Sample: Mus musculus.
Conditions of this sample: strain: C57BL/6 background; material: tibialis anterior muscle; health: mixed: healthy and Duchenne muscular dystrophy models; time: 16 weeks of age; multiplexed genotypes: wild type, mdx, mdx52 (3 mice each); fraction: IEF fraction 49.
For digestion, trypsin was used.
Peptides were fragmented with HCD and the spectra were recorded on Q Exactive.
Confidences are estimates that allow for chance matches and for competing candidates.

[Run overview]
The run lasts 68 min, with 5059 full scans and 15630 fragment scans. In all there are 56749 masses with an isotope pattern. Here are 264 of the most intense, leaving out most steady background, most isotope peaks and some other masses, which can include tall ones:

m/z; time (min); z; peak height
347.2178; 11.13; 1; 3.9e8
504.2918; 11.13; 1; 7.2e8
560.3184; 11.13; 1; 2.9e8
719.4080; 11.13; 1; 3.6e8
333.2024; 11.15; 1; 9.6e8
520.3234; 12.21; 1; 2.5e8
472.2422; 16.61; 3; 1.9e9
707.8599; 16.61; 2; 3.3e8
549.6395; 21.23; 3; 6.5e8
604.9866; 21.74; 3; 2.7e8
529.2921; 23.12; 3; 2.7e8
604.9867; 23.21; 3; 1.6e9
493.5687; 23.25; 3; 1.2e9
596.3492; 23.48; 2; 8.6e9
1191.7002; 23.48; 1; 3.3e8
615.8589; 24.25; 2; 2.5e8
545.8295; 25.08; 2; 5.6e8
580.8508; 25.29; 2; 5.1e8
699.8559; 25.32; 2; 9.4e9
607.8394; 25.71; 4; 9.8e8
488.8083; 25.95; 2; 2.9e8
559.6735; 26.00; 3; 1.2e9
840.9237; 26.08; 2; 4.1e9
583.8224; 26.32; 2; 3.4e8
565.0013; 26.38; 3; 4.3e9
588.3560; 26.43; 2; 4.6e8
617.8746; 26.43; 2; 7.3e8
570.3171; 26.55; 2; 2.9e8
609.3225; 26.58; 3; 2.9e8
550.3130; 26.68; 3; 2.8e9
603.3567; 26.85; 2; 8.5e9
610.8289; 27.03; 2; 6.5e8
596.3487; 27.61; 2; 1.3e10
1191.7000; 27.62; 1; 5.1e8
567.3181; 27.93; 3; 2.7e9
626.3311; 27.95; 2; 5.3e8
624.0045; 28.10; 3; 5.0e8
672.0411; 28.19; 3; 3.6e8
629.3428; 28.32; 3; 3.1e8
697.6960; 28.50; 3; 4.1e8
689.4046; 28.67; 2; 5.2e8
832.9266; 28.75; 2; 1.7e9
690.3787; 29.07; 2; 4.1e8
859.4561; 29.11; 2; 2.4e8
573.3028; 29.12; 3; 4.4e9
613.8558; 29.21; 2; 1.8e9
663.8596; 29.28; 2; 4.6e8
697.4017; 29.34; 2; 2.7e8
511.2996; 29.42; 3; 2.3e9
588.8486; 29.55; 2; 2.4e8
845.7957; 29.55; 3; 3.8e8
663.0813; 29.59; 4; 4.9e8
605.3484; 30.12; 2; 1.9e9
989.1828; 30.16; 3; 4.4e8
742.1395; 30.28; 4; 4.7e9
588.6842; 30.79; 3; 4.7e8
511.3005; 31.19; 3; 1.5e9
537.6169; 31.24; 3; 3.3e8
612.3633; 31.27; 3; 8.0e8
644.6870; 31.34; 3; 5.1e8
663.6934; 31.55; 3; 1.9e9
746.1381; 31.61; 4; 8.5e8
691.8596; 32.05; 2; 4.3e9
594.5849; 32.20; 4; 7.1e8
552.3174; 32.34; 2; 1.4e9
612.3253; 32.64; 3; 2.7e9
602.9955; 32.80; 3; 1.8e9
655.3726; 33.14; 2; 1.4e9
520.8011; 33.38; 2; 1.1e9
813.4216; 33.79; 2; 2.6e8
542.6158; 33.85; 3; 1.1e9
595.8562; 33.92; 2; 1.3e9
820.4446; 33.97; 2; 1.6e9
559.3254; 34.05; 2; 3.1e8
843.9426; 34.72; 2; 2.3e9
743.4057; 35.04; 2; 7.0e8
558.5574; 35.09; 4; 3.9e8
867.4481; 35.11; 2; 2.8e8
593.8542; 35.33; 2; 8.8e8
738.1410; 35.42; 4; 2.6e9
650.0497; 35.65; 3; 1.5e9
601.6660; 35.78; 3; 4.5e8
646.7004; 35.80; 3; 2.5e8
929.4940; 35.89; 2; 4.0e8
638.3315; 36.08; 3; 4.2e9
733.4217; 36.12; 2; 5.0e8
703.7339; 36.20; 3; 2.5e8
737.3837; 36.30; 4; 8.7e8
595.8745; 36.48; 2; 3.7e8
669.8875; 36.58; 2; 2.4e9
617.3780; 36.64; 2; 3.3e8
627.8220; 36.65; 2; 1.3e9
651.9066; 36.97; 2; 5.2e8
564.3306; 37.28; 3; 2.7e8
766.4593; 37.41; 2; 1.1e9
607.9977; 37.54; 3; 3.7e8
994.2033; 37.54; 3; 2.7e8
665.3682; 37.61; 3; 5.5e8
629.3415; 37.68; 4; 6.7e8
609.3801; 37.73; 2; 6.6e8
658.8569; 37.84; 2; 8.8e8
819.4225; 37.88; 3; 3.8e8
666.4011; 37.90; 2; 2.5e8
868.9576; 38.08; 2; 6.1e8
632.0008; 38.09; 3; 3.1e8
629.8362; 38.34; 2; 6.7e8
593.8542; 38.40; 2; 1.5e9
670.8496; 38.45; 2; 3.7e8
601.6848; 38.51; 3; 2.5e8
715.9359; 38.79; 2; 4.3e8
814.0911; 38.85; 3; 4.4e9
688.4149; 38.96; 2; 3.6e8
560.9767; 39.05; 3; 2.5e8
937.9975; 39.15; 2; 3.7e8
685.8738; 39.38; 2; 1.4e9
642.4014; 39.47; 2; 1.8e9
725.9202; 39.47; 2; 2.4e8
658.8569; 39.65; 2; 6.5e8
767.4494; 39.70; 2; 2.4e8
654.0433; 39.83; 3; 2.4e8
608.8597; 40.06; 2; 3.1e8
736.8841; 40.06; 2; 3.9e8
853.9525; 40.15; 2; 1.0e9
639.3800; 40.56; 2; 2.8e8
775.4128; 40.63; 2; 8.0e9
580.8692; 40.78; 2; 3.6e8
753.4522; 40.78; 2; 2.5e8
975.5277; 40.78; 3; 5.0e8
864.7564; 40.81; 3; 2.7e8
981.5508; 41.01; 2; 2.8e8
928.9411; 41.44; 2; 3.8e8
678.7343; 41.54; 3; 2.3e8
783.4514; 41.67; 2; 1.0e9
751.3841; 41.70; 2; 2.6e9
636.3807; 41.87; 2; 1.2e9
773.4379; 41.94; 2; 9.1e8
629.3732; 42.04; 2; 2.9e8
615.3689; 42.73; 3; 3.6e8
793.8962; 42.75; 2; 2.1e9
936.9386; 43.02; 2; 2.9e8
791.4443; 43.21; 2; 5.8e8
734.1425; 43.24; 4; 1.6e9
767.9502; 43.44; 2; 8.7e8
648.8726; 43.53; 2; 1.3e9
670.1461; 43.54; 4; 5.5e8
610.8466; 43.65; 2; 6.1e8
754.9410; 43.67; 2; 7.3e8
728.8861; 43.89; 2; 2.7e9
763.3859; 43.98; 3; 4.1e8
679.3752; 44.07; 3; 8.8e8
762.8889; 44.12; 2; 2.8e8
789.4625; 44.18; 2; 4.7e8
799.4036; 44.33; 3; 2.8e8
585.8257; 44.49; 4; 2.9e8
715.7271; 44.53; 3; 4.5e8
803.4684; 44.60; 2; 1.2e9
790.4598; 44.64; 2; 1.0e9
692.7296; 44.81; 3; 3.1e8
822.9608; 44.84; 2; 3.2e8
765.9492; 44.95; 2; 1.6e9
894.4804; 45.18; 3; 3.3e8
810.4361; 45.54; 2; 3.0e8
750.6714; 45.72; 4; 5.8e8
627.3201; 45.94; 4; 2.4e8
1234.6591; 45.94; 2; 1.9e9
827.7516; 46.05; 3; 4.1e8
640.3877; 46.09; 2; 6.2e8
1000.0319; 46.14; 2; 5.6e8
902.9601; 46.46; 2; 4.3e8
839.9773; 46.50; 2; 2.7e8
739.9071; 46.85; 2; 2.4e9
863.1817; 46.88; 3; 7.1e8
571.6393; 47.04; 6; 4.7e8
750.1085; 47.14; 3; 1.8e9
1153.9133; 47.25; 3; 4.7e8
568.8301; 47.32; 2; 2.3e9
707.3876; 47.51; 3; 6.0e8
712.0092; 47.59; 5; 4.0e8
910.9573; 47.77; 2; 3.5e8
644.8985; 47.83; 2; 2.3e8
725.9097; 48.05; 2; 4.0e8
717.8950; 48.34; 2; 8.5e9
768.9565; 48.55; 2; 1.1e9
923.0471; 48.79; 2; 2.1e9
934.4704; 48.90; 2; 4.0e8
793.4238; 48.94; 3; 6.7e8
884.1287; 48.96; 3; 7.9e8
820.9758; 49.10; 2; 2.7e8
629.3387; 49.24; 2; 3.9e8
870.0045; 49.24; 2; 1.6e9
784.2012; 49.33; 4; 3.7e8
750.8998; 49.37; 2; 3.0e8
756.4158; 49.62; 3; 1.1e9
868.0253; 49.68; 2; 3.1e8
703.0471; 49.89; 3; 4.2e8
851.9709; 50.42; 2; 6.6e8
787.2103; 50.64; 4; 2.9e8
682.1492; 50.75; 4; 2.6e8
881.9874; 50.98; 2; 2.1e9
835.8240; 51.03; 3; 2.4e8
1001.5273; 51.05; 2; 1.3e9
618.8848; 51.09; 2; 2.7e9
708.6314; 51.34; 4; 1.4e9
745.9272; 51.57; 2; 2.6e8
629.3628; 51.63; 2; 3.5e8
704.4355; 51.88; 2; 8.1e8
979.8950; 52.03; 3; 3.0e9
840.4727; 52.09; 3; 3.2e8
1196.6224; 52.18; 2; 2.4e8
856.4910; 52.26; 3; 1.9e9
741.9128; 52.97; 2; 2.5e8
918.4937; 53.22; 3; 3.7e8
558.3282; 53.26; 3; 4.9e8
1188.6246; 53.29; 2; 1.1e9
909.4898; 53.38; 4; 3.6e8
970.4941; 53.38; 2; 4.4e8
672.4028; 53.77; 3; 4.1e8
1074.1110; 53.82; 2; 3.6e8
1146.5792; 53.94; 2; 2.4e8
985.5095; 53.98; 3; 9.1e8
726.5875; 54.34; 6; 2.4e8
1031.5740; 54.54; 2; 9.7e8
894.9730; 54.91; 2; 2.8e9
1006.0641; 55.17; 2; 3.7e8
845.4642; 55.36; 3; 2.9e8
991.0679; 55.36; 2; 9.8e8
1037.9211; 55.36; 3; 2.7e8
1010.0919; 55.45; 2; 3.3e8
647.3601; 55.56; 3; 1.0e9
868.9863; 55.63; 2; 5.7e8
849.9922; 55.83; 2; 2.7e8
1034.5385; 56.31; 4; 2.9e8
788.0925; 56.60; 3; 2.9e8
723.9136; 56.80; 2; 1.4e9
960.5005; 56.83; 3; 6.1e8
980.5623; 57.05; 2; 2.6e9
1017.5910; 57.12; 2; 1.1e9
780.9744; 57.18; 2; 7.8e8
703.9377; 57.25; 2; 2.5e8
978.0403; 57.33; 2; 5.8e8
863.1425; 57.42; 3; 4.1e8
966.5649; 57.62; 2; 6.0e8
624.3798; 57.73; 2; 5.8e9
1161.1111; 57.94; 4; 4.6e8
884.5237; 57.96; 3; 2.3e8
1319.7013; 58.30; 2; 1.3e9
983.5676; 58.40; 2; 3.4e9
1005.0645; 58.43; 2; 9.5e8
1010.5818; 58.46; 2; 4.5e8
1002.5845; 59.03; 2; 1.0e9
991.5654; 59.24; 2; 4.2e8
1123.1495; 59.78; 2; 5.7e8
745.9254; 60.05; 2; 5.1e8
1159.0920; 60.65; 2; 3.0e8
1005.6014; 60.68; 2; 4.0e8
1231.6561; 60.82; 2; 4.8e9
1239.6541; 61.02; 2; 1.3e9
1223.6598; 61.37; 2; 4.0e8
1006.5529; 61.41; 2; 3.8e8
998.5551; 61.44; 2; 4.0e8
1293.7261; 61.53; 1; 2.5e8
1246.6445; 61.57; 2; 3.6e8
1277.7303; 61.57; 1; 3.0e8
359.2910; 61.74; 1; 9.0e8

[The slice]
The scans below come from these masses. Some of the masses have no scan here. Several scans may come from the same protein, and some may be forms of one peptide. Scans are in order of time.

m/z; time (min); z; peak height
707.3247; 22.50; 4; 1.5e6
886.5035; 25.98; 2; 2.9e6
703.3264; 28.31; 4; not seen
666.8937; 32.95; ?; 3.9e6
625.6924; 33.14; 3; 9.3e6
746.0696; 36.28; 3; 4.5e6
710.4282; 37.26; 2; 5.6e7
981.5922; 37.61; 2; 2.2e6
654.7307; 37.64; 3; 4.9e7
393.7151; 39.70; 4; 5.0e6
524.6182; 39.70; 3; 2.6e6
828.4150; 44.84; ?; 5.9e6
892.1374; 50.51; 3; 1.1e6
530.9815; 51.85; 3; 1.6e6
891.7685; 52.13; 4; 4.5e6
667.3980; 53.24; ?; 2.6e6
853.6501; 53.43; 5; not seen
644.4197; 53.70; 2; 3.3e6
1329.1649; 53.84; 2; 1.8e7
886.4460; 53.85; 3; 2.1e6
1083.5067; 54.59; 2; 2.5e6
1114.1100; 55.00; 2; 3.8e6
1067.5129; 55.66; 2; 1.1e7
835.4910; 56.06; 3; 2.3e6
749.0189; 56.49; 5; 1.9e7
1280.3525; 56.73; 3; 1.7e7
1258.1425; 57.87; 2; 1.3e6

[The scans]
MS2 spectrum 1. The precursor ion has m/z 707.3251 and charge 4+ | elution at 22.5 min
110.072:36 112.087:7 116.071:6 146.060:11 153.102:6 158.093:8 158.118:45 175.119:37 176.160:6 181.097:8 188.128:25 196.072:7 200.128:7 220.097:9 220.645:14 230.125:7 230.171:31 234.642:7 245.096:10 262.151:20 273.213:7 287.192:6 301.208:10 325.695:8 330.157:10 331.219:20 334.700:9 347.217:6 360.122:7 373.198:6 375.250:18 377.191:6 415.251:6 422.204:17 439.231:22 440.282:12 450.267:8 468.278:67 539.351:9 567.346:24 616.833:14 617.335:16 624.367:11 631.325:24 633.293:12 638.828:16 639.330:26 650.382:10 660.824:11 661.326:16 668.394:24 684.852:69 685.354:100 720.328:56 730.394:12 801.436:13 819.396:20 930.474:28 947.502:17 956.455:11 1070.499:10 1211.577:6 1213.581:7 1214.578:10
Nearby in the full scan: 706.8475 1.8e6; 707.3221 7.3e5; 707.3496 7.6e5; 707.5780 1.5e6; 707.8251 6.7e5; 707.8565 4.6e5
Identified fragments:
ion	m/z
y1	175.119
y2	262.151
y6	633.293
y7	720.328
y8	819.396
y9	956.455
y10	1070.499
b1	331.219
b2	468.278
b2 2+	234.642
b3	567.346
b4	668.394
b4 2+	334.700
y1-NH3	158.093
b2-H2O	450.267
b4-H2O	650.382
b4-H2O 2+	325.695
a2	440.282
a3	539.351
internal PM(ox)D	360.122
immonium H	110.072
immonium R-NH3	112.087
tag ion	230.171
Peptide call: (tmt)-THVTPM(ox)DEEENEVNHVSGGQESR
Conf.: near certain, 99%
From: WD repeat-containing protein 48 (Wdr48, Q8BH57)

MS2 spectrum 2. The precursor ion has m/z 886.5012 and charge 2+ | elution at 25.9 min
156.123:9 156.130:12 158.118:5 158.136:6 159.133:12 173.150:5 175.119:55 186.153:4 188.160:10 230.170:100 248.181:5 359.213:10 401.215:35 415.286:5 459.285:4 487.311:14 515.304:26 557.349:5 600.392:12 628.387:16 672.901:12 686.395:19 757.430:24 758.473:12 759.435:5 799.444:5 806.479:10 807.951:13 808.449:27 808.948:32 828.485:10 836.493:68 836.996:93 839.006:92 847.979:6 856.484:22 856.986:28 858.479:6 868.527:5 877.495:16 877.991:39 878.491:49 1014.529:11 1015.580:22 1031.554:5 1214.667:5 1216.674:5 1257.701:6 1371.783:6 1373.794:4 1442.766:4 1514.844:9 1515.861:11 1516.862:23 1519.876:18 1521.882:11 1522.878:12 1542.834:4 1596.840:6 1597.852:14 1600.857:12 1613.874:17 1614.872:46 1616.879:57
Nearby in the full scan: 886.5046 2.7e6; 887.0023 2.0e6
Identified fragments: none
Peptide call: unassigned

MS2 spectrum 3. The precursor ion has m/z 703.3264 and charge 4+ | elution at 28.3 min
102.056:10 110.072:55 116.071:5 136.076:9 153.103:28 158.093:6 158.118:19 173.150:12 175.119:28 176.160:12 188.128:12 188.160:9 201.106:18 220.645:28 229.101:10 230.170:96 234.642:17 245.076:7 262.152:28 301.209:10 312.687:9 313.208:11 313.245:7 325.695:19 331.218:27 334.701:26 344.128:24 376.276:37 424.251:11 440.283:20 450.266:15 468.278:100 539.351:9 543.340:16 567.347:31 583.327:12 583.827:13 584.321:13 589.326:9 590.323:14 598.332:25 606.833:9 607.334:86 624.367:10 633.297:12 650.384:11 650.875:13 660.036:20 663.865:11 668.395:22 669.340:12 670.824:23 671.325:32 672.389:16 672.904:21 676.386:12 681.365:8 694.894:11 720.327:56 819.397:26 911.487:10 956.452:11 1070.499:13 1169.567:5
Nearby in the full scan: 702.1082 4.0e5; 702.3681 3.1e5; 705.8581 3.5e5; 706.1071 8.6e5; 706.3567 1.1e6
Compared with scan 1, the neutral mass is about 15.99 Da lighter. The peaks in common include that scan's b4 2+, y1, y2, y6, y7, y8, y9 and y10.
Identified fragments:
ion	m/z
y1	175.119
y2	262.152
y6	633.297
y7	720.327
y8	819.397
y9	956.452
y10	1070.499
y11	1169.567
b1	331.218
b2	468.278
b2 2+	234.642
b3	567.347
b4	668.395
b4 2+	334.701
y1-NH3	158.093
b2-H2O	450.266
b4-H2O	650.384
b4-H2O 2+	325.695
a2	440.283
a3	539.351
internal PM-CO	201.106
internal PM	229.101
internal DE	245.076
internal PMD	344.128
immonium E	102.056
immonium H	110.072
tag ion	230.170
Peptide call: (tmt)-THVTPMDEEENEVNHVSGGQESR
Conf.: near certain, 99%
From: WD repeat-containing protein 48 (Wdr48, Q8BH57)

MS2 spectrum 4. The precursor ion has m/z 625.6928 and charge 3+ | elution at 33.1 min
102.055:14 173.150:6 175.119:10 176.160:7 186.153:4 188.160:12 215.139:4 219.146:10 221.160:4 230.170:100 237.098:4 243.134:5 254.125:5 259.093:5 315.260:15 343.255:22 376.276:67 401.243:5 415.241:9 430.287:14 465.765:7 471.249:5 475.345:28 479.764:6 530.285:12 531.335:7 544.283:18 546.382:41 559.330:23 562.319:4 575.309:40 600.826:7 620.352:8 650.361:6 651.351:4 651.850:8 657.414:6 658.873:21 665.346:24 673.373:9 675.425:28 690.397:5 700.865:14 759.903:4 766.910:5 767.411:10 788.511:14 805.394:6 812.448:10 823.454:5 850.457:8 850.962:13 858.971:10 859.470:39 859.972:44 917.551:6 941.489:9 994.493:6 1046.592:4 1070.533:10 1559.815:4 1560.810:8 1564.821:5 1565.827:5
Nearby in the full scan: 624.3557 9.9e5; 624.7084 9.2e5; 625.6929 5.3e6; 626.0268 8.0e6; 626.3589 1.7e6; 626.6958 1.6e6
Identified fragments:
ion	m/z
y1	376.276
y2	475.345
y3	546.382
y4	675.425
y5	788.511
y6	917.551
y7	1046.592
y9 2+	658.873
y11 2+	766.910
b1	343.255
b2	430.287
b3	559.330
b4	673.373
b5 2+	415.241
b6 2+	479.764
b7 2+	544.283
b8 2+	600.826
b9 2+	665.346
b10 2+	700.865
y4-H2O	657.414
y9-NH3 2+	650.361
b5-NH3	812.448
b6-NH3	941.489
b6-NH3 2+	471.249
b7-NH3	1070.533
a1	315.260
a3	531.335
internal EI-CO	215.139
internal EI	243.134
internal EE	259.093
immonium E	102.055
tag ion	230.170
Peptide call: (tmt)-ISENREEIEAVK(tmt)
Conf.: near certain, 99%
From: Guanine deaminase (Gda, Q9R111)

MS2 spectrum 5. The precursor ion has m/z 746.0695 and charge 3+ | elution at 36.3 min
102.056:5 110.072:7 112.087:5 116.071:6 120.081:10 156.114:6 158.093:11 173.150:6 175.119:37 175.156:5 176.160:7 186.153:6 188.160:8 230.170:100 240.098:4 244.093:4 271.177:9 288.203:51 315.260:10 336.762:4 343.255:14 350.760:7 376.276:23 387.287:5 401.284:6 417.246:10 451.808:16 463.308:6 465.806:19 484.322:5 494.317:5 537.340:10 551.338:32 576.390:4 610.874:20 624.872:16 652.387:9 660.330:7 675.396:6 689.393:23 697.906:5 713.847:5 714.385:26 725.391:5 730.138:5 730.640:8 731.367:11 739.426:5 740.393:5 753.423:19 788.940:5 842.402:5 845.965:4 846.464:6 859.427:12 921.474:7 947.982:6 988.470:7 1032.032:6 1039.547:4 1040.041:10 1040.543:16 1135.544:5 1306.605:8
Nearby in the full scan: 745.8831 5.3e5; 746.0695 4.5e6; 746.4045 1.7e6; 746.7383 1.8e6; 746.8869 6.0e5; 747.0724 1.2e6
Identified fragments:
ion	m/z
y1	175.119
y2	288.203
y3	417.246
y5	660.330
y6	731.367
y7	859.427
y8	988.470
y9	1135.544
y11	1306.605
b1	343.255
b2 2+	350.760
b3 2+	401.284
b4 2+	465.806
b5 2+	494.317
b6 2+	551.338
b7 2+	624.872
b8 2+	689.393
b9 2+	753.423
b10 2+	788.940
b11 2+	845.965
y1-NH3	158.093
y2-NH3	271.177
y7-NH3	842.402
a1	315.260
p-NH3 3+	740.393
internal NE	244.093
immonium E	102.056
immonium R-NH3	112.087
immonium F	120.081
tag ion	230.170
b11 2+ M+1	846.464
Peptide call: (tmt)-IK(tmt)TEGNFEQANEELR
Conf.: near certain, 99%
From: Voltage-dependent L-type calcium channel subunit alpha-1S (Cacna1s, Q02789)

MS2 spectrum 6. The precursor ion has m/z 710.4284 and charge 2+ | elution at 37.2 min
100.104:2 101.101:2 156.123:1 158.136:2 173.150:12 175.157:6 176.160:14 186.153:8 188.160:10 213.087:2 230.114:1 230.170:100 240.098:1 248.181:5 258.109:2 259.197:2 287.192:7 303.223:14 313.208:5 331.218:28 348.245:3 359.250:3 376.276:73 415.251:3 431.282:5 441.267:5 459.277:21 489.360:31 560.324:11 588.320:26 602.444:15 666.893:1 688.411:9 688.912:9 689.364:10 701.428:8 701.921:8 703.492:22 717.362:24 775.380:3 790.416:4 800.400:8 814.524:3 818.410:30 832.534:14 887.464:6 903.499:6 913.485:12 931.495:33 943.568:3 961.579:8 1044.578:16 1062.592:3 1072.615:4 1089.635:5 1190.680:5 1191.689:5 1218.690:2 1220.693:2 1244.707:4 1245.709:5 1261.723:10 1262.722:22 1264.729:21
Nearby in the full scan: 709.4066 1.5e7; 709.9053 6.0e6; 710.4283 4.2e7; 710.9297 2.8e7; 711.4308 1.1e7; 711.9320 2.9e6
Identified fragments:
ion	m/z
y1	376.276
y2	489.360
y3	602.444
y4	703.492
y5	832.534
y6	961.579
y7	1089.635
b1	331.218
b2	459.277
b3	588.320
b4	717.362
b5	818.410
b6	931.495
b7	1044.578
y1-NH3	359.250
y5-H2O	814.524
y6-H2O	943.568
y7-NH3	1072.615
b2-H2O	441.267
b5-H2O	800.400
b6-H2O	913.485
a1	303.223
a2	431.282
a3	560.324
a4	689.364
a5	790.416
a6	903.499
p-H2O 2+	701.428
p-NH3 2+	701.921
internal QE-CO	230.114
internal QE-H2O	240.098
internal QE	258.109
tag ion	230.170
Peptide call: (tmt)-TQEETLLK(tmt)
Conf.: near certain, 99%
From: Leucine-rich single-pass membrane protein 2 (Lsmem2, A0A571BE98)

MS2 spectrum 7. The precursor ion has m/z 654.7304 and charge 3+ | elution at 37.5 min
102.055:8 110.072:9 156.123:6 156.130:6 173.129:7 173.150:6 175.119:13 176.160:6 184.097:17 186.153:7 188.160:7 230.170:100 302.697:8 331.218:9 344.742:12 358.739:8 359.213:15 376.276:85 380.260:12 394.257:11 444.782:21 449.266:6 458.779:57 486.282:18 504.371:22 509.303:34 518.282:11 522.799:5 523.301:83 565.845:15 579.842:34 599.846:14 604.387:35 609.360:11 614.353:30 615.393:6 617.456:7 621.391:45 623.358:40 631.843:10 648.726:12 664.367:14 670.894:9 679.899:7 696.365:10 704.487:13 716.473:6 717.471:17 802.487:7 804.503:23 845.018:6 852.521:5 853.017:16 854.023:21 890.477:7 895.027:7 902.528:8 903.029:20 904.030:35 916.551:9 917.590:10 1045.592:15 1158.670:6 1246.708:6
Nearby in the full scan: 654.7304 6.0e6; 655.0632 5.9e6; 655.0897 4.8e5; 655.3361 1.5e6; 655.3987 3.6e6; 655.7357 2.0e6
Identified fragments:
ion	m/z
y1	376.276
y2	604.387
y2 2+	302.697
y3	717.471
y4	804.503
y5	917.590
y8	1246.708
y9 2+	802.487
b1	359.213
b2	716.473
b2 2+	358.739
b3 2+	394.257
b4	916.551
b4 2+	458.779
b5	1045.592
b5 2+	523.301
b6	1158.670
b6 2+	579.842
b7 2+	623.358
b8 2+	679.899
b7-H2O 2+	614.353
b8-H2O 2+	670.894
a1	331.218
p-H2O 3+	648.726
immonium E	102.055
tag ion	230.170
Peptide call: (tmt)-EK(tmt)AEELSLK(succ)K(tmt)
Conf.: very likely, 90%
From: Myomesin-1 (Myom1, Q62234)

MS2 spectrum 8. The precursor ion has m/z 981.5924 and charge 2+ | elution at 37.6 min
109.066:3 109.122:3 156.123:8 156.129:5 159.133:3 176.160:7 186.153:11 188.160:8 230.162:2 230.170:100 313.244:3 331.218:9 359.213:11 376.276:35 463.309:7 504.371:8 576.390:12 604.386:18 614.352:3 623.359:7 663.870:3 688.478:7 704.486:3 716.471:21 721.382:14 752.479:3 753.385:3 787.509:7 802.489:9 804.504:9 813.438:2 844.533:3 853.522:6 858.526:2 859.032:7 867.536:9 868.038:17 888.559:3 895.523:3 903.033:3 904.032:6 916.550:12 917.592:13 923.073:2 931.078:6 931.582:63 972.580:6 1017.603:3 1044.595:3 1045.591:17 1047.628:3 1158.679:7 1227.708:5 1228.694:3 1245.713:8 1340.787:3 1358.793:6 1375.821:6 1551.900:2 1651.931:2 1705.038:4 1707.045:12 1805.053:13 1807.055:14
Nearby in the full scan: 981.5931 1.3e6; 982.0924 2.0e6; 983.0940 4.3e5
The same neutral mass as scan 7, in a different charge state and at about the same time. Shared peaks include scan 7's b5, b6, b7 2+, y1, y2, y4, y5 and y9 2+.
Identified fragments:
ion	m/z
y1	376.276
y2	604.386
y4	804.504
y5	917.592
y9 2+	802.489
b1	359.213
b2	716.471
b3	787.509
b4	916.550
b5	1045.591
b6	1158.679
b7	1245.713
b7 2+	623.359
b8	1358.793
b7-H2O	1227.708
b7-NH3	1228.694
b7-H2O 2+	614.352
b8-H2O	1340.787
a1	331.218
a2	688.478
a4	888.559
a5	1017.603
p-H2O 2+	972.580
tag ion	230.170
Peptide call: (tmt)-EK(tmt)AEELSLK(succ)K(tmt)
Conf.: very likely, 90%
From: Myomesin-1 (Myom1, Q62234)

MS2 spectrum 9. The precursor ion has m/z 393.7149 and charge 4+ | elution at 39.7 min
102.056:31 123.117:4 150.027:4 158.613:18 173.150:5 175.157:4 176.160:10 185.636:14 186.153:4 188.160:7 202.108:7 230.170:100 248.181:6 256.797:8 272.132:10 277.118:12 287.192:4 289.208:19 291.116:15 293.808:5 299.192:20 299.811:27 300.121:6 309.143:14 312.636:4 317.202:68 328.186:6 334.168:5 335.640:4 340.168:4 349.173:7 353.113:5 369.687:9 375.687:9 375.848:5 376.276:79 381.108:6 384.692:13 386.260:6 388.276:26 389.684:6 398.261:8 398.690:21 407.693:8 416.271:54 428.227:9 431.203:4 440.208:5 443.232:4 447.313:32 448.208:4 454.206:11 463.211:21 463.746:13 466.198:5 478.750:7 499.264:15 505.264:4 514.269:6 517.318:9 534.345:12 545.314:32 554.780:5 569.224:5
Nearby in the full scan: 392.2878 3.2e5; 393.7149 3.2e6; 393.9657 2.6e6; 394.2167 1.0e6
Identified fragments:
ion	m/z
y1	376.276
y2	447.313
y3	534.345
y6 2+	443.232
y7 2+	478.750
y8 2+	514.269
b1	317.202
b2	416.271
b3	545.314
y8-H2O 2+	505.264
b2-H2O	398.261
a1	289.208
a2	388.276
a3	517.318
internal AAAE(ca)	381.108
immonium E	102.056
tag ion	230.170
Peptide call: (tmt)-SVEAAAELSAK(tmt) plus a calcium ion in place of two protons (+37.947 Da), site not determined
Conf.: very likely, 90%
From: Parathymosin (Ptms, Q9D0J8)

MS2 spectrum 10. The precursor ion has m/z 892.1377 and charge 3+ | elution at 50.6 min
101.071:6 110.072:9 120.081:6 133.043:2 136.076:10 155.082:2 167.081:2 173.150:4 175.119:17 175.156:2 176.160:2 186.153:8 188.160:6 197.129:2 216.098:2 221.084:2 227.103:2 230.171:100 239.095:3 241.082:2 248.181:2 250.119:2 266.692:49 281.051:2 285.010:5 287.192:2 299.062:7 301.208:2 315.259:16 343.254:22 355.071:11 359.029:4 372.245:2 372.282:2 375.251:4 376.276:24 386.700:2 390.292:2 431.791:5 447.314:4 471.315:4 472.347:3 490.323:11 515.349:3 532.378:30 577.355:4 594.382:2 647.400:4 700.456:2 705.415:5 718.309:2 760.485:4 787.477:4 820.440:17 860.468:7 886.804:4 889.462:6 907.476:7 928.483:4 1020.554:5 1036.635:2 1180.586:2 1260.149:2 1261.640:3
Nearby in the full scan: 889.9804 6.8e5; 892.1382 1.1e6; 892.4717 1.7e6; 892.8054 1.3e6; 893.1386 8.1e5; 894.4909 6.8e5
Identified fragments:
ion	m/z
y1	175.119
y2	532.378
y2 2+	266.692
y3	647.400
y4	760.485
y6	1036.635
b1	343.254
b2	490.323
b3	577.355
b4	705.415
b5	820.440
b6	907.476
b7	1020.554
b8	1180.586
y2-NH3	515.349
b6-H2O	889.462
a1	315.259
internal SQ	216.098
immonium Q	101.071
immonium F	120.081
immonium C(cam)	133.043
immonium Y	136.076
tag ion	230.171
Peptide call: (tmt)-IFSQDSLC(cam)SQENYIIDK(tmt)R
Conf.: near certain, 99%
From: R3H domain containing 1 (R3hdm1, E9Q9Q2)

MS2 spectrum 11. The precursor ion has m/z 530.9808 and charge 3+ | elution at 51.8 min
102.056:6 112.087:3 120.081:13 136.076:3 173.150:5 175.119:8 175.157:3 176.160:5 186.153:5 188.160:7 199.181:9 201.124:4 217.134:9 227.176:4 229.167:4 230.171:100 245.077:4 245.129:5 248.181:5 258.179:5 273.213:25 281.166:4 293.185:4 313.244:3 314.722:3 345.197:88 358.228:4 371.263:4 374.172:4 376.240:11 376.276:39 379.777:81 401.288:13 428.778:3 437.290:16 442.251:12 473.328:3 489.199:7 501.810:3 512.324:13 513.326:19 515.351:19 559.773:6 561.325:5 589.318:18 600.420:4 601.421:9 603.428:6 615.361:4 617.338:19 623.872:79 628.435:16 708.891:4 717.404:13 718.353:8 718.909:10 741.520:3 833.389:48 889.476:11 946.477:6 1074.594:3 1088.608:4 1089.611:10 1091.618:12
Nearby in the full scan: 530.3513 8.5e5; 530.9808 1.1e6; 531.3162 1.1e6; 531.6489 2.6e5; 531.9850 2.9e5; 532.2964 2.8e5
Identified fragments:
ion	m/z
y1	376.276
y4 2+	379.777
y5 2+	437.290
y6 2+	501.810
y8 2+	623.872
b1	345.197
b2	442.251
b3	589.318
b5	833.389
b6	946.477
y2-NH3	515.351
y2-NH3 2+	258.179
y3-NH3	628.435
y3-NH3 2+	314.722
y4-NH3	741.520
y4-NH3 2+	371.263
y5-NH3 2+	428.778
y8-NH3 2+	615.361
a3	561.325
internal LL-CO	199.181
internal PF-CO	217.134
internal LL	227.176
internal ED	245.077
internal PF	245.129
internal PFE	374.172
internal PFED	489.199
immonium E	102.056
immonium R-NH3	112.087
immonium F	120.081
tag ion	230.171
Peptide call: (tmt)-DPFEDLLRK(tmt)
Conf.: near certain, 99%
From: DENN domain-containing protein 1A (Dennd1a, Q8K382)

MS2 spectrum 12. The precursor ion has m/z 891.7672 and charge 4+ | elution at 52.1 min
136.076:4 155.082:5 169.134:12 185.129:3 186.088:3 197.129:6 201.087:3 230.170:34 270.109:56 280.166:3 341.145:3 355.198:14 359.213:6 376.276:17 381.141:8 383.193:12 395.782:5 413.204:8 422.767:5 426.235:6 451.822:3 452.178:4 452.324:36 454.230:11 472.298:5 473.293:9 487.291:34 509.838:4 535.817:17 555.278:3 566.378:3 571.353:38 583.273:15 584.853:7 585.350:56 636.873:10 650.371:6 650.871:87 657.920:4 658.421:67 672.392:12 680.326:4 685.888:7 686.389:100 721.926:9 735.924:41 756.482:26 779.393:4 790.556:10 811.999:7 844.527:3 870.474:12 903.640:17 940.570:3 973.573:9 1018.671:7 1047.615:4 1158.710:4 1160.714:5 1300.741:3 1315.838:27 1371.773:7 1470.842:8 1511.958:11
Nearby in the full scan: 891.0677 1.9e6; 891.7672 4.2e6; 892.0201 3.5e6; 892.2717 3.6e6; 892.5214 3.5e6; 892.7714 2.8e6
Identified fragments:
ion	m/z
y1	376.276
y3	790.556
y3 2+	395.782
y4	903.640
y4 2+	452.324
y5	1018.671
y5 2+	509.838
y6 2+	566.378
y8	1315.838
y8 2+	658.421
y10	1511.958
y10 2+	756.482
y12 3+	571.353
y16 2+	1047.615
b1	359.213
b3	844.527
b3 2+	422.767
b4	973.573
b4 2+	487.291
b5 2+	535.817
b6 2+	585.350
b7	1300.741
b7 2+	650.871
b8	1371.773
b8 2+	686.389
b9	1470.842
b9 2+	735.924
b12 2+	870.474
y11-H2O 2+	811.999
internal PG	155.082
internal PV-CO	169.134
internal LA	185.129
internal PV	197.129
internal AE	201.087
internal PGD	270.109
internal PGDL	383.193
internal PSLD	413.204
internal PGDLA	454.230
internal PGDLAE	583.273
tag ion	230.170
Peptide call: (tmt)-EQK(tmt)EPVMAVPGDLAEPVPSLDLGK(tmt)K(tmt)
Conf.: near certain, 99%
From: Myozenin-3 (Myoz3, Q8R4E4)

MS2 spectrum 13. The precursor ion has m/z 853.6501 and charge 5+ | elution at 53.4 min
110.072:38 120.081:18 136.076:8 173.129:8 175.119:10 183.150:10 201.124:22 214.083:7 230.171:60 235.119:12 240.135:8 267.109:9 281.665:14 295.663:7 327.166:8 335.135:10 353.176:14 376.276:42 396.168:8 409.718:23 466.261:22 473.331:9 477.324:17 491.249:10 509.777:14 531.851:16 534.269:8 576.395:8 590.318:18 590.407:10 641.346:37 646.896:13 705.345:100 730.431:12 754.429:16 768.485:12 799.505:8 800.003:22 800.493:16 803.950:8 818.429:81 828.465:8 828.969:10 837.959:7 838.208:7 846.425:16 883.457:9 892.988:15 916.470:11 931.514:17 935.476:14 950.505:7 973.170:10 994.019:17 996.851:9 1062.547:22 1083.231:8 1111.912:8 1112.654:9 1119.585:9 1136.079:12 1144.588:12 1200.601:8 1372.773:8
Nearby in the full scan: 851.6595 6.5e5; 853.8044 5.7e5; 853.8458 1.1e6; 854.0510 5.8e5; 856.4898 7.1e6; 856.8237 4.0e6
Identified fragments:
ion	m/z
y1	376.276
y2	477.324
y3	576.395
y5 2+	531.851
y7 2+	646.896
y10 2+	828.465
y11 2+	892.988
y12 2+	950.505
y13 2+	994.019
y14 2+	1062.547
y15 2+	1136.079
y16 2+	1200.601
y17 3+	846.425
y19 3+	916.470
y20 3+	935.476
y21 3+	973.170
y22 3+	996.851
b3	491.249
b4	590.318
b5	705.345
b6	818.429
b7	931.514
b5-CH4SO	641.346
b6-CH4SO	754.429
b10-H2O	1144.588
internal IS-CO	173.129
internal IS	201.124
internal HE	267.109
immonium H	110.072
immonium F	120.081
tag ion	230.171
y10 2+ M+1	828.969
Peptide call: (tmt)-GM(ox)GVDIISGSLALGPIHEFHSDEFSETEK(tmt)EVTK(tmt) with an M+1 precursor
Conf.: near certain, 99%
From: Caveolae-associated protein 4 (Cavin4, A2AMM0)

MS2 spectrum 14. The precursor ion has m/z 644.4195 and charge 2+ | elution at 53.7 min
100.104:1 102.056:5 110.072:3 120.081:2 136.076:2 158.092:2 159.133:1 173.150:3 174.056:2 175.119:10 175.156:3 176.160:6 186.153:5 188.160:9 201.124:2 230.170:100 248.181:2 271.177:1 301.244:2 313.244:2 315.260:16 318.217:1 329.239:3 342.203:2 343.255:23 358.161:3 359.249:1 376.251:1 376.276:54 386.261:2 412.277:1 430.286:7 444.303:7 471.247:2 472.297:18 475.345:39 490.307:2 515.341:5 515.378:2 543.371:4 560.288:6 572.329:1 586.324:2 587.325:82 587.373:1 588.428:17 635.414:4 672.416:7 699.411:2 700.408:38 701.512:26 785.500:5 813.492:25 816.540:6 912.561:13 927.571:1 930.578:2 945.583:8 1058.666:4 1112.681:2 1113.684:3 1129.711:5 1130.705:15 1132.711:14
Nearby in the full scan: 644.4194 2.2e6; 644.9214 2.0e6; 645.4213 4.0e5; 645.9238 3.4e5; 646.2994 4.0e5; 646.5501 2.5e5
Identified fragments:
ion	m/z
y1	376.276
y2	475.345
y3	588.428
y4	701.512
y5	816.540
y6	945.583
b1	343.255
b2	472.297
b3	587.325
b4	700.408
b5	813.492
b6	912.561
y1-NH3	359.249
y6-H2O	927.571
a1	315.260
a2	444.303
a4	672.416
a5	785.500
p-H2O 2+	635.414
internal DLI	342.203
internal EDL	358.161
internal EDLI	471.247
immonium E	102.056
tag ion	230.170
Peptide call: (tmt)-LEDLIVK(tmt)
Conf.: near certain, 99%
From: Acetyl-CoA acetyltransferase, mitochondrial (Acat1, Q8QZT1)

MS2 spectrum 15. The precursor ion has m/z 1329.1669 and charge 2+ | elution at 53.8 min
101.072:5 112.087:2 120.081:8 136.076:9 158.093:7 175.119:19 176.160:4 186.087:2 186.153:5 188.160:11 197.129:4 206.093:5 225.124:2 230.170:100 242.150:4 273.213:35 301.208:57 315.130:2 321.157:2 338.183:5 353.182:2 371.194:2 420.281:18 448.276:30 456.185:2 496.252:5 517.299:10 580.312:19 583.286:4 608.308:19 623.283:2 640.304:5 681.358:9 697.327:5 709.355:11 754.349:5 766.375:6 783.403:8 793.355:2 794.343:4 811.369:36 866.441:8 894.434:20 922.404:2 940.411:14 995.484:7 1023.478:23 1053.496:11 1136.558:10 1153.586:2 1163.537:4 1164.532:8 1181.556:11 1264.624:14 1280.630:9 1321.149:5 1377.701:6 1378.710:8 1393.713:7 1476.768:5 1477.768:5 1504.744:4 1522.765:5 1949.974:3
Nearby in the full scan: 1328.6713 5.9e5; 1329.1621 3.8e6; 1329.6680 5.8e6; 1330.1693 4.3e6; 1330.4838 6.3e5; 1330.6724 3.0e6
Identified fragments:
ion	m/z
y1	175.119
y2	338.183
y4	496.252
y5	583.286
y6	640.304
y7	697.327
y8	754.349
y9	811.369
y10	940.411
y11	1053.496
y12	1181.556
y13	1280.630
y14	1393.713
b1	301.208
b2	448.276
b3	608.308
b4	709.355
b5	766.375
b6	894.434
b7	1023.478
b8	1136.558
b9	1264.624
b10	1377.701
b11	1476.768
y1-NH3	158.093
y2-NH3	321.157
y6-NH3	623.283
y9-H2O	793.355
y9-NH3	794.343
y10-H2O	922.404
y12-H2O	1163.537
y12-NH3	1164.532
y15-NH3	1504.744
a1	273.213
a2	420.281
a3	580.312
a4	681.358
a6	866.441
a7	995.484
internal GQ	186.087
internal LQ	242.150
internal GQE	315.130
internal QEL-H2O	353.182
internal QEL	371.194
immonium Q	101.072
immonium R-NH3	112.087
immonium F	120.081
immonium Y	136.076
tag ion	230.170
b10 M+1	1378.710
b11 M+1	1477.768
Peptide call: (tmt)-AFC(cam)TGQELQLVQLEGGGGSGTYR
Conf.: near certain, 99%
From: EH domain-binding protein 1-like protein 1 (Ehbp1l1, Q99MS7)

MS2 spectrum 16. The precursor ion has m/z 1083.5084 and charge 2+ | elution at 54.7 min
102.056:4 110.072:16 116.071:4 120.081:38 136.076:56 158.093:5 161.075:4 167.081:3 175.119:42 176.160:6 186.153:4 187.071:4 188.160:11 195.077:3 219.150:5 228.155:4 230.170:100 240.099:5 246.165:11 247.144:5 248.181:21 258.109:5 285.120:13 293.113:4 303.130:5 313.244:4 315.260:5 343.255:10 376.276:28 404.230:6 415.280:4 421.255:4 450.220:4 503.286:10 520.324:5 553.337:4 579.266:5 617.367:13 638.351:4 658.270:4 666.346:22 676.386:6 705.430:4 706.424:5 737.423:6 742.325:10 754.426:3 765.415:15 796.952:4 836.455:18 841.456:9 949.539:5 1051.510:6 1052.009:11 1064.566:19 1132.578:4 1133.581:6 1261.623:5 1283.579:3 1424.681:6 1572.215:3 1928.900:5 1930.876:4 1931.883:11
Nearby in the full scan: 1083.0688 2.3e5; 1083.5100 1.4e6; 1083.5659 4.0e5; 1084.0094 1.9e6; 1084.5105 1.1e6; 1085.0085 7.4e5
Identified fragments:
ion	m/z
y1	175.119
y3	421.255
y4	520.324
y6	754.426
y7	841.456
y9	1132.578
y10	1261.623
y11	1424.681
b2	450.220
b3	579.266
b4	742.325
y1-NH3	158.093
y3-NH3	404.230
immonium E	102.056
immonium F	120.081
immonium Y	136.076
tag ion	230.170
Peptide call: (tmt)-M(diox)GEYYEQYSAYVFVR
Conf.: very likely, 90%
From: Myomesin-1 (Myom1, Q62234)

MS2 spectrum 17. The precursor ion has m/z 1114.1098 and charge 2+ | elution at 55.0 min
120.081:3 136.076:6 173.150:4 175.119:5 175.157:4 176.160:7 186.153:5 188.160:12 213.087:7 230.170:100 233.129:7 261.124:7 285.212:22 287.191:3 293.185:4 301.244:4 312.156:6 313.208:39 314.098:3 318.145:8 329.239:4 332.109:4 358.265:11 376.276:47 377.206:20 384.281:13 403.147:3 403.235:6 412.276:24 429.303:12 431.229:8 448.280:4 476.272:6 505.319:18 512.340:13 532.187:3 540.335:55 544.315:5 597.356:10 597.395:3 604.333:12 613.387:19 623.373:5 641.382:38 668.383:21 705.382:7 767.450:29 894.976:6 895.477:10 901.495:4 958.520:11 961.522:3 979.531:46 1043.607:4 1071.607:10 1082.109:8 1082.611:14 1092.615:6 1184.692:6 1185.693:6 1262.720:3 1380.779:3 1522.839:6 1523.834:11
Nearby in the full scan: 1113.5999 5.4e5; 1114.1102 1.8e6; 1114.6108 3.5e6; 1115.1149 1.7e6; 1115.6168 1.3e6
Identified fragments:
ion	m/z
y1	376.276
y2	505.319
y3	668.383
y4	767.450
y6	979.531
y7	1092.615
y9	1262.720
y11	1522.839
b1	377.206
b2	476.272
b3	604.333
b4	705.382
y1-H2O	358.265
y6-H2O	961.522
b2-CH4SO	412.276
b3-CH4SO	540.335
b4-CH4SO	641.382
b6-CH4SO	901.495
b7-CH4SO	958.520
b8-CH4SO	1071.607
b9-CH4SO	1184.692
a2	448.280
p-CH4SO 2+	1082.109
internal PDV	312.156
internal PYG	318.145
internal PYGI	431.229
internal PYGII	544.315
immonium Y	136.076
tag ion	230.170
p-CH4SO 2+ M+1	1082.611
b9-CH4SO M+1	1185.693
y11 M+1	1523.834
Peptide call: (tmt)-M(ox)VQTPYGIIPDVYEK(tmt)
Conf.: near certain, 99%
From: Dual specificity protein phosphatase 14 (Dusp14, Q9JLY7)

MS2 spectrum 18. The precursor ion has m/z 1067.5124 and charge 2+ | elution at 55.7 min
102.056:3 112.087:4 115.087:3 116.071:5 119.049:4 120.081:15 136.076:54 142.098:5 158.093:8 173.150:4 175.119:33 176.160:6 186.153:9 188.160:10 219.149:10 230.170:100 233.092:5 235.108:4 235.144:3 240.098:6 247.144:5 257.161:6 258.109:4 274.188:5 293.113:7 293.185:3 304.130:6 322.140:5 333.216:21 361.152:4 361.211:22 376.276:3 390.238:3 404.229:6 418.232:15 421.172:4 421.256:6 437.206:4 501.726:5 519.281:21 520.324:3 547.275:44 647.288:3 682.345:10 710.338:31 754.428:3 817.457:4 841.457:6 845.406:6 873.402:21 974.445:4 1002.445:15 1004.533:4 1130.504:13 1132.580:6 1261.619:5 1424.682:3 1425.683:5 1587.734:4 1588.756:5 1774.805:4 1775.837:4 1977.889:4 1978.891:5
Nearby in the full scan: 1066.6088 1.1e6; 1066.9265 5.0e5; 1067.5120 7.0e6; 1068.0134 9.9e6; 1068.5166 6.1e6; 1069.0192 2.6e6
Compared with scan 16, the neutral mass is about 31.99 Da lighter. Recurring here: that scan's y1, y3, y4, y6, y7, y9, y10 and y11. Moved by the same mass: scan 16's b2 to 418.232, b3 to 547.275, b4 to 710.338.
Identified fragments:
ion	m/z
y1	175.119
y2	274.188
y3	421.256
y4	520.324
y6	754.428
y7	841.457
y9	1132.580
y10	1261.619
y11	1424.682
b1	361.211
b2	418.232
b3	547.275
b4	710.338
b5	873.402
b6	1002.445
b7	1130.504
y1-NH3	158.093
y2-NH3	257.161
y3-NH3	404.229
a1	333.216
a2	390.238
a3	519.281
a4	682.345
a5	845.406
a6	974.445
internal VF-CO	219.149
internal AY	235.108
internal EQ-H2O	240.098
internal VF	247.144
internal EQ	258.109
internal EY	293.113
internal YSA-H2O	304.130
internal YSA	322.140
internal YEQ	421.172
immonium E	102.056
immonium R-NH3	112.087
immonium F	120.081
immonium Y	136.076
tag ion	230.170
y11 M+1	1425.683
Peptide call: (tmt)-MGEYYEQYSAYVFVR
Conf.: near certain, 99%
From: Myomesin-1 (Myom1, Q62234)

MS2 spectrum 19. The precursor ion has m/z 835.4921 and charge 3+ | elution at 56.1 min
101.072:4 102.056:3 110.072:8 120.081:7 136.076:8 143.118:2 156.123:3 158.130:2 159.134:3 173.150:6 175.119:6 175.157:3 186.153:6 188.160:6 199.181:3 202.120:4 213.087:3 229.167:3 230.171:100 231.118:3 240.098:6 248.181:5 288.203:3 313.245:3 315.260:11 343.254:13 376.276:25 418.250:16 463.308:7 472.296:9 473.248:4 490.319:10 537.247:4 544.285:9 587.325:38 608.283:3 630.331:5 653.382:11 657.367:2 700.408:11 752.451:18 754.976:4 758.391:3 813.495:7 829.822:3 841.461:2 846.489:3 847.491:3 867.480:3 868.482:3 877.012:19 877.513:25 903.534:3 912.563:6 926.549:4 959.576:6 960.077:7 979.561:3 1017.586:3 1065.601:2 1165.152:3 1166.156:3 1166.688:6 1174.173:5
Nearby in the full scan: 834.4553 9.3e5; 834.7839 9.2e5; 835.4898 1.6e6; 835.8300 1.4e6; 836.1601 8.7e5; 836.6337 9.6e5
Against scan 14, this peptide measures about 1216.63 Da heavier. Recurring here: that scan's b1, b2, b3, b4, b5, b6 and y1.
Identified fragments:
ion	m/z
y1	376.276
y2	490.319
y3	653.382
y4	752.451
y5	867.480
y11 2+	846.489
y13 2+	959.576
b1	343.254
b2	472.296
b3	587.325
b4	700.408
b5	813.495
b6	912.563
b12 2+	877.012
b13 2+	926.549
a1	315.260
p-NH3 3+	829.822
immonium E	102.056
immonium Y	136.076
tag ion	230.171
b12 2+ M+1	877.513
y13 2+ M+1	960.077
Peptide call: (tmt)-LEDLIVK(tmt)D(-h2o)GLTDVYNK(tmt)
Conf.: likely, 70%
Could also be: (tmt)-LEDLIVK(tmt)DGLT(-h2o)DVYNK(tmt) (long shot, 10%)
The doubt is over which residue is modified.
From: Acetyl-CoA acetyltransferase, mitochondrial (Acat1, Q8QZT1)

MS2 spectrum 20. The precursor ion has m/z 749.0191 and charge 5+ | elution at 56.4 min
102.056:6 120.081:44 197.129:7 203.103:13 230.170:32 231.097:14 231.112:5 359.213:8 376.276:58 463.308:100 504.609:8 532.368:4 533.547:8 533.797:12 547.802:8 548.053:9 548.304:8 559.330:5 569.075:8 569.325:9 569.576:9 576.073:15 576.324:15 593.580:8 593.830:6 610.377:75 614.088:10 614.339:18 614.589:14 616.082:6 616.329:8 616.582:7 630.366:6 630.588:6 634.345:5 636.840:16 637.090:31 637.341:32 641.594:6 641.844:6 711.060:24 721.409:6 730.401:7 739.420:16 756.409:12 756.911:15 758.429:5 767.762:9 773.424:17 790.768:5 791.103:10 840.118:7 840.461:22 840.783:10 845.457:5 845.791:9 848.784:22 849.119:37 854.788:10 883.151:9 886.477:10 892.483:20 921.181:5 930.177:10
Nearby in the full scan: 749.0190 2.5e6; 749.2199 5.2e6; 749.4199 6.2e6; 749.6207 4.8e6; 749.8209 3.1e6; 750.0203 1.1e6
Identified fragments:
ion	m/z
y1	376.276
y2	463.308
y3	610.377
y4	739.420
y5	840.461
b1	359.213
b3	559.330
b5	773.424
b7 2+	630.366
b9 2+	756.409
b9 3+	504.609
b12 3+	711.060
b14 3+	767.762
b16 3+	854.788
b17 3+	892.483
b18 3+	930.177
y4-H2O	721.409
internal TE-CO	203.103
internal TE	231.097
immonium E	102.056
immonium F	120.081
tag ion	230.170
b9 2+ M+1	756.911
Peptide call: (tmt)-EISVDEK(tmt)HDFK(tmt)DGIC(cam)TLLITEFSK(tmt)
Conf.: near certain, 99%
From: Myomesin-1 (Myom1, Q62234)

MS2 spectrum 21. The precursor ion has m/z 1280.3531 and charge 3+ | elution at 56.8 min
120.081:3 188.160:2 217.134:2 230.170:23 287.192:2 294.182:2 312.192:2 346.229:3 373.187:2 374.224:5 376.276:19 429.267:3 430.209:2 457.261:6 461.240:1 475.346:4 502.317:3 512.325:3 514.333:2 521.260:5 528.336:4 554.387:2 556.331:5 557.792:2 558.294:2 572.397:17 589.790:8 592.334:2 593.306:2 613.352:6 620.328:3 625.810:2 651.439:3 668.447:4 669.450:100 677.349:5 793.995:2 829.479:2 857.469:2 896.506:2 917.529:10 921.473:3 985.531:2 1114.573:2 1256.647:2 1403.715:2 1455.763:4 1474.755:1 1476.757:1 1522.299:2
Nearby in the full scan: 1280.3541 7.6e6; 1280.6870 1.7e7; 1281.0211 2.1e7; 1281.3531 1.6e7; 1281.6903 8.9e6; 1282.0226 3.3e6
Identified fragments:
ion	m/z
y1	376.276
y2	475.346
y3	572.397
y4	669.450
b1	287.192
b2	374.224
b3	521.260
b4	620.328
b5	677.349
b7	921.473
y3-H2O	554.387
y4-H2O	651.439
b3-CH4SO	457.261
b4-CH4SO	556.331
b5-CH4SO	613.352
b7-CH4SO	857.469
b8-CH4SO	985.531
b9-CH4SO	1114.573
b11-CH4SO	1256.647
b12-CH4SO	1403.715
b13-CH4SO	1474.755
a2	346.229
a4	592.334
internal PPV	294.182
internal PFQ	373.187
internal GPFQ	430.209
immonium F	120.081
tag ion	230.170
Peptide call: (tmt)-GSM(ox)VGPFQEAAFALPVSGM(ox)DK(tmt)PVFTDPPVK(tmt)
Conf.: very likely, 90%
From: Peptidyl-prolyl cis-trans isomerase NIMA-interacting 4 (Pin4, Q9CWW6)

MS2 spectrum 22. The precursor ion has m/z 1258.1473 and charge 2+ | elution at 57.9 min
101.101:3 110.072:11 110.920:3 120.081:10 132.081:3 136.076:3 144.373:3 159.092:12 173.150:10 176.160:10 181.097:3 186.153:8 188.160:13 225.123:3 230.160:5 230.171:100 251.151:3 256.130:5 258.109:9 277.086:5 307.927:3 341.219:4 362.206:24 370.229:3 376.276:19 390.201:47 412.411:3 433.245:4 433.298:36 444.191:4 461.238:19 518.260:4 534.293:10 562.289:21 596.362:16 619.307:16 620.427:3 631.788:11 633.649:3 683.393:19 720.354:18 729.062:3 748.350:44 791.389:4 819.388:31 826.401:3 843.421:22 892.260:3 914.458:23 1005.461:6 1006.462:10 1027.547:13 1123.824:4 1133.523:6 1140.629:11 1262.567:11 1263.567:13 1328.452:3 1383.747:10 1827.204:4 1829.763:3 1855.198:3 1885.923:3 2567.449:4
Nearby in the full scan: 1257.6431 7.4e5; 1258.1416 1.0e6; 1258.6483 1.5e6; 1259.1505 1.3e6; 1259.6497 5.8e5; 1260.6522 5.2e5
Identified fragments:
ion	m/z
y1	376.276
y2	433.298
y3	596.362
y4	683.393
y5	843.421
y6	914.458
y7	1027.547
y8	1140.629
b1	390.201
b2	461.238
b3	562.289
b4	619.307
b5	748.350
b6	819.388
b7	1005.461
b8	1133.523
b9	1262.567
y5-NH3	826.401
a1	362.206
a2	433.245
a3	534.293
a5	720.354
a6	791.389
internal QE	258.109
internal WQE	444.191
immonium Y	136.076
immonium W	159.092
tag ion	230.171
b9 M+1	1263.567
Peptide call: (tmt)-C(cam)ATGEAWQEILLAC(cam)SYGK(tmt)
Conf.: near certain, 99%
From: Voltage-dependent L-type calcium channel subunit alpha-1S (Cacna1s, Q02789)

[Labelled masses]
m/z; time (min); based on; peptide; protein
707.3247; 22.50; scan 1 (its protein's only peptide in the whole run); (tmt)-THVTPM(ox)DEEENEVNHVSGGQESR; Wdr48 (rests on one peptide)
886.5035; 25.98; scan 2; not assigned; -
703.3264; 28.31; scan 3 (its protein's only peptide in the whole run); (tmt)-THVTPMDEEENEVNHVSGGQESR; Wdr48 (rests on one peptide)
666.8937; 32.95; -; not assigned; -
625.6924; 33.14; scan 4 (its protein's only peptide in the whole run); (tmt)-ISENREEIEAVK(tmt); Gda (rests on one peptide)
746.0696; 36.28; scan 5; (tmt)-IK(tmt)TEGNFEQANEELR; Cacna1s
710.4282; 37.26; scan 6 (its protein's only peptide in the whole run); (tmt)-TQEETLLK(tmt); Lsmem2 (rests on one peptide)
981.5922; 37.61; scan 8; (tmt)-EK(tmt)AEELSLK(succ)K(tmt); Myom1
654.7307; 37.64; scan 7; (tmt)-EK(tmt)AEELSLK(succ)K(tmt); Myom1
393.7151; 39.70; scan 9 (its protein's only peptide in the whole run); (tmt)-SVEAAAELSAK(tmt), carrying a calcium ion in place of two protons (+37.947 Da) at an undetermined site; Ptms (rests on one peptide)
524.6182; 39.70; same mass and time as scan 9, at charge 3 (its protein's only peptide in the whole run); (tmt)-SVEAAAELSAK(tmt) and a calcium ion in place of two protons (+37.947 Da), position not fixed by the fragments; Ptms (rests on one peptide)
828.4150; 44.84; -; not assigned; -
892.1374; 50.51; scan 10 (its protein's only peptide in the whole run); (tmt)-IFSQDSLC(cam)SQENYIIDK(tmt)R; R3hdm1 (rests on one peptide)
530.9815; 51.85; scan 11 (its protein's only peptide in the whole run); (tmt)-DPFEDLLRK(tmt); Dennd1a (rests on one peptide)
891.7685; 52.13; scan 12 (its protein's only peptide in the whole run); (tmt)-EQK(tmt)EPVMAVPGDLAEPVPSLDLGK(tmt)K(tmt); Myoz3 (rests on one peptide)
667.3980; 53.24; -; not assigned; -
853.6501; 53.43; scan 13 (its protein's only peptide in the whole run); (tmt)-GM(ox)GVDIISGSLALGPIHEFHSDEFSETEK(tmt)EVTK(tmt) with an M+1 precursor; Cavin4 (rests on one peptide)
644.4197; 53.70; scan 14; (tmt)-LEDLIVK(tmt); Acat1
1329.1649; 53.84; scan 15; (tmt)-AFC(cam)TGQELQLVQLEGGGGSGTYR; Ehbp1l1
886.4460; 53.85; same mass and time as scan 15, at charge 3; (tmt)-AFC(cam)TGQELQLVQLEGGGGSGTYR; Ehbp1l1
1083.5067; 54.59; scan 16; (tmt)-M(diox)GEYYEQYSAYVFVR; Myom1
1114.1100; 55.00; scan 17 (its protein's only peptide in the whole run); (tmt)-M(ox)VQTPYGIIPDVYEK(tmt); Dusp14 (rests on one peptide)
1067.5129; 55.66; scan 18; (tmt)-MGEYYEQYSAYVFVR; Myom1
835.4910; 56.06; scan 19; (tmt)-LEDLIVK(tmt)D(-h2o)GLTDVYNK(tmt) (site uncertain); Acat1
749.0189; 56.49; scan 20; (tmt)-EISVDEK(tmt)HDFK(tmt)DGIC(cam)TLLITEFSK(tmt); Myom1
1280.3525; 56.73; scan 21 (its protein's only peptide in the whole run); (tmt)-GSM(ox)VGPFQEAAFALPVSGM(ox)DK(tmt)PVFTDPPVK(tmt); Pin4 (rests on one peptide)
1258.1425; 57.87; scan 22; (tmt)-C(cam)ATGEAWQEILLAC(cam)SYGK(tmt); Cacna1s

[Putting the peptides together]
- Scans 5 and 22: 2 peptides of Voltage-dependent L-type calcium channel subunit alpha-1S (Cacna1s, Q02789). These scans cover residues 1319-1336 and 1477-1491 of its 1852 residues.
- Scans 7, 8, 16, 18 and 20: 3 peptides of Myomesin-1 (Myom1, Q62234). These scans cover residues 228-237, 466-480 and 1379-1402 of its 1667 residues.
- Scans 14 and 19: 2 peptides of Acetyl-CoA acetyltransferase, mitochondrial (Acat1, Q8QZT1). These scans cover residues 172-187 of its 424 residues.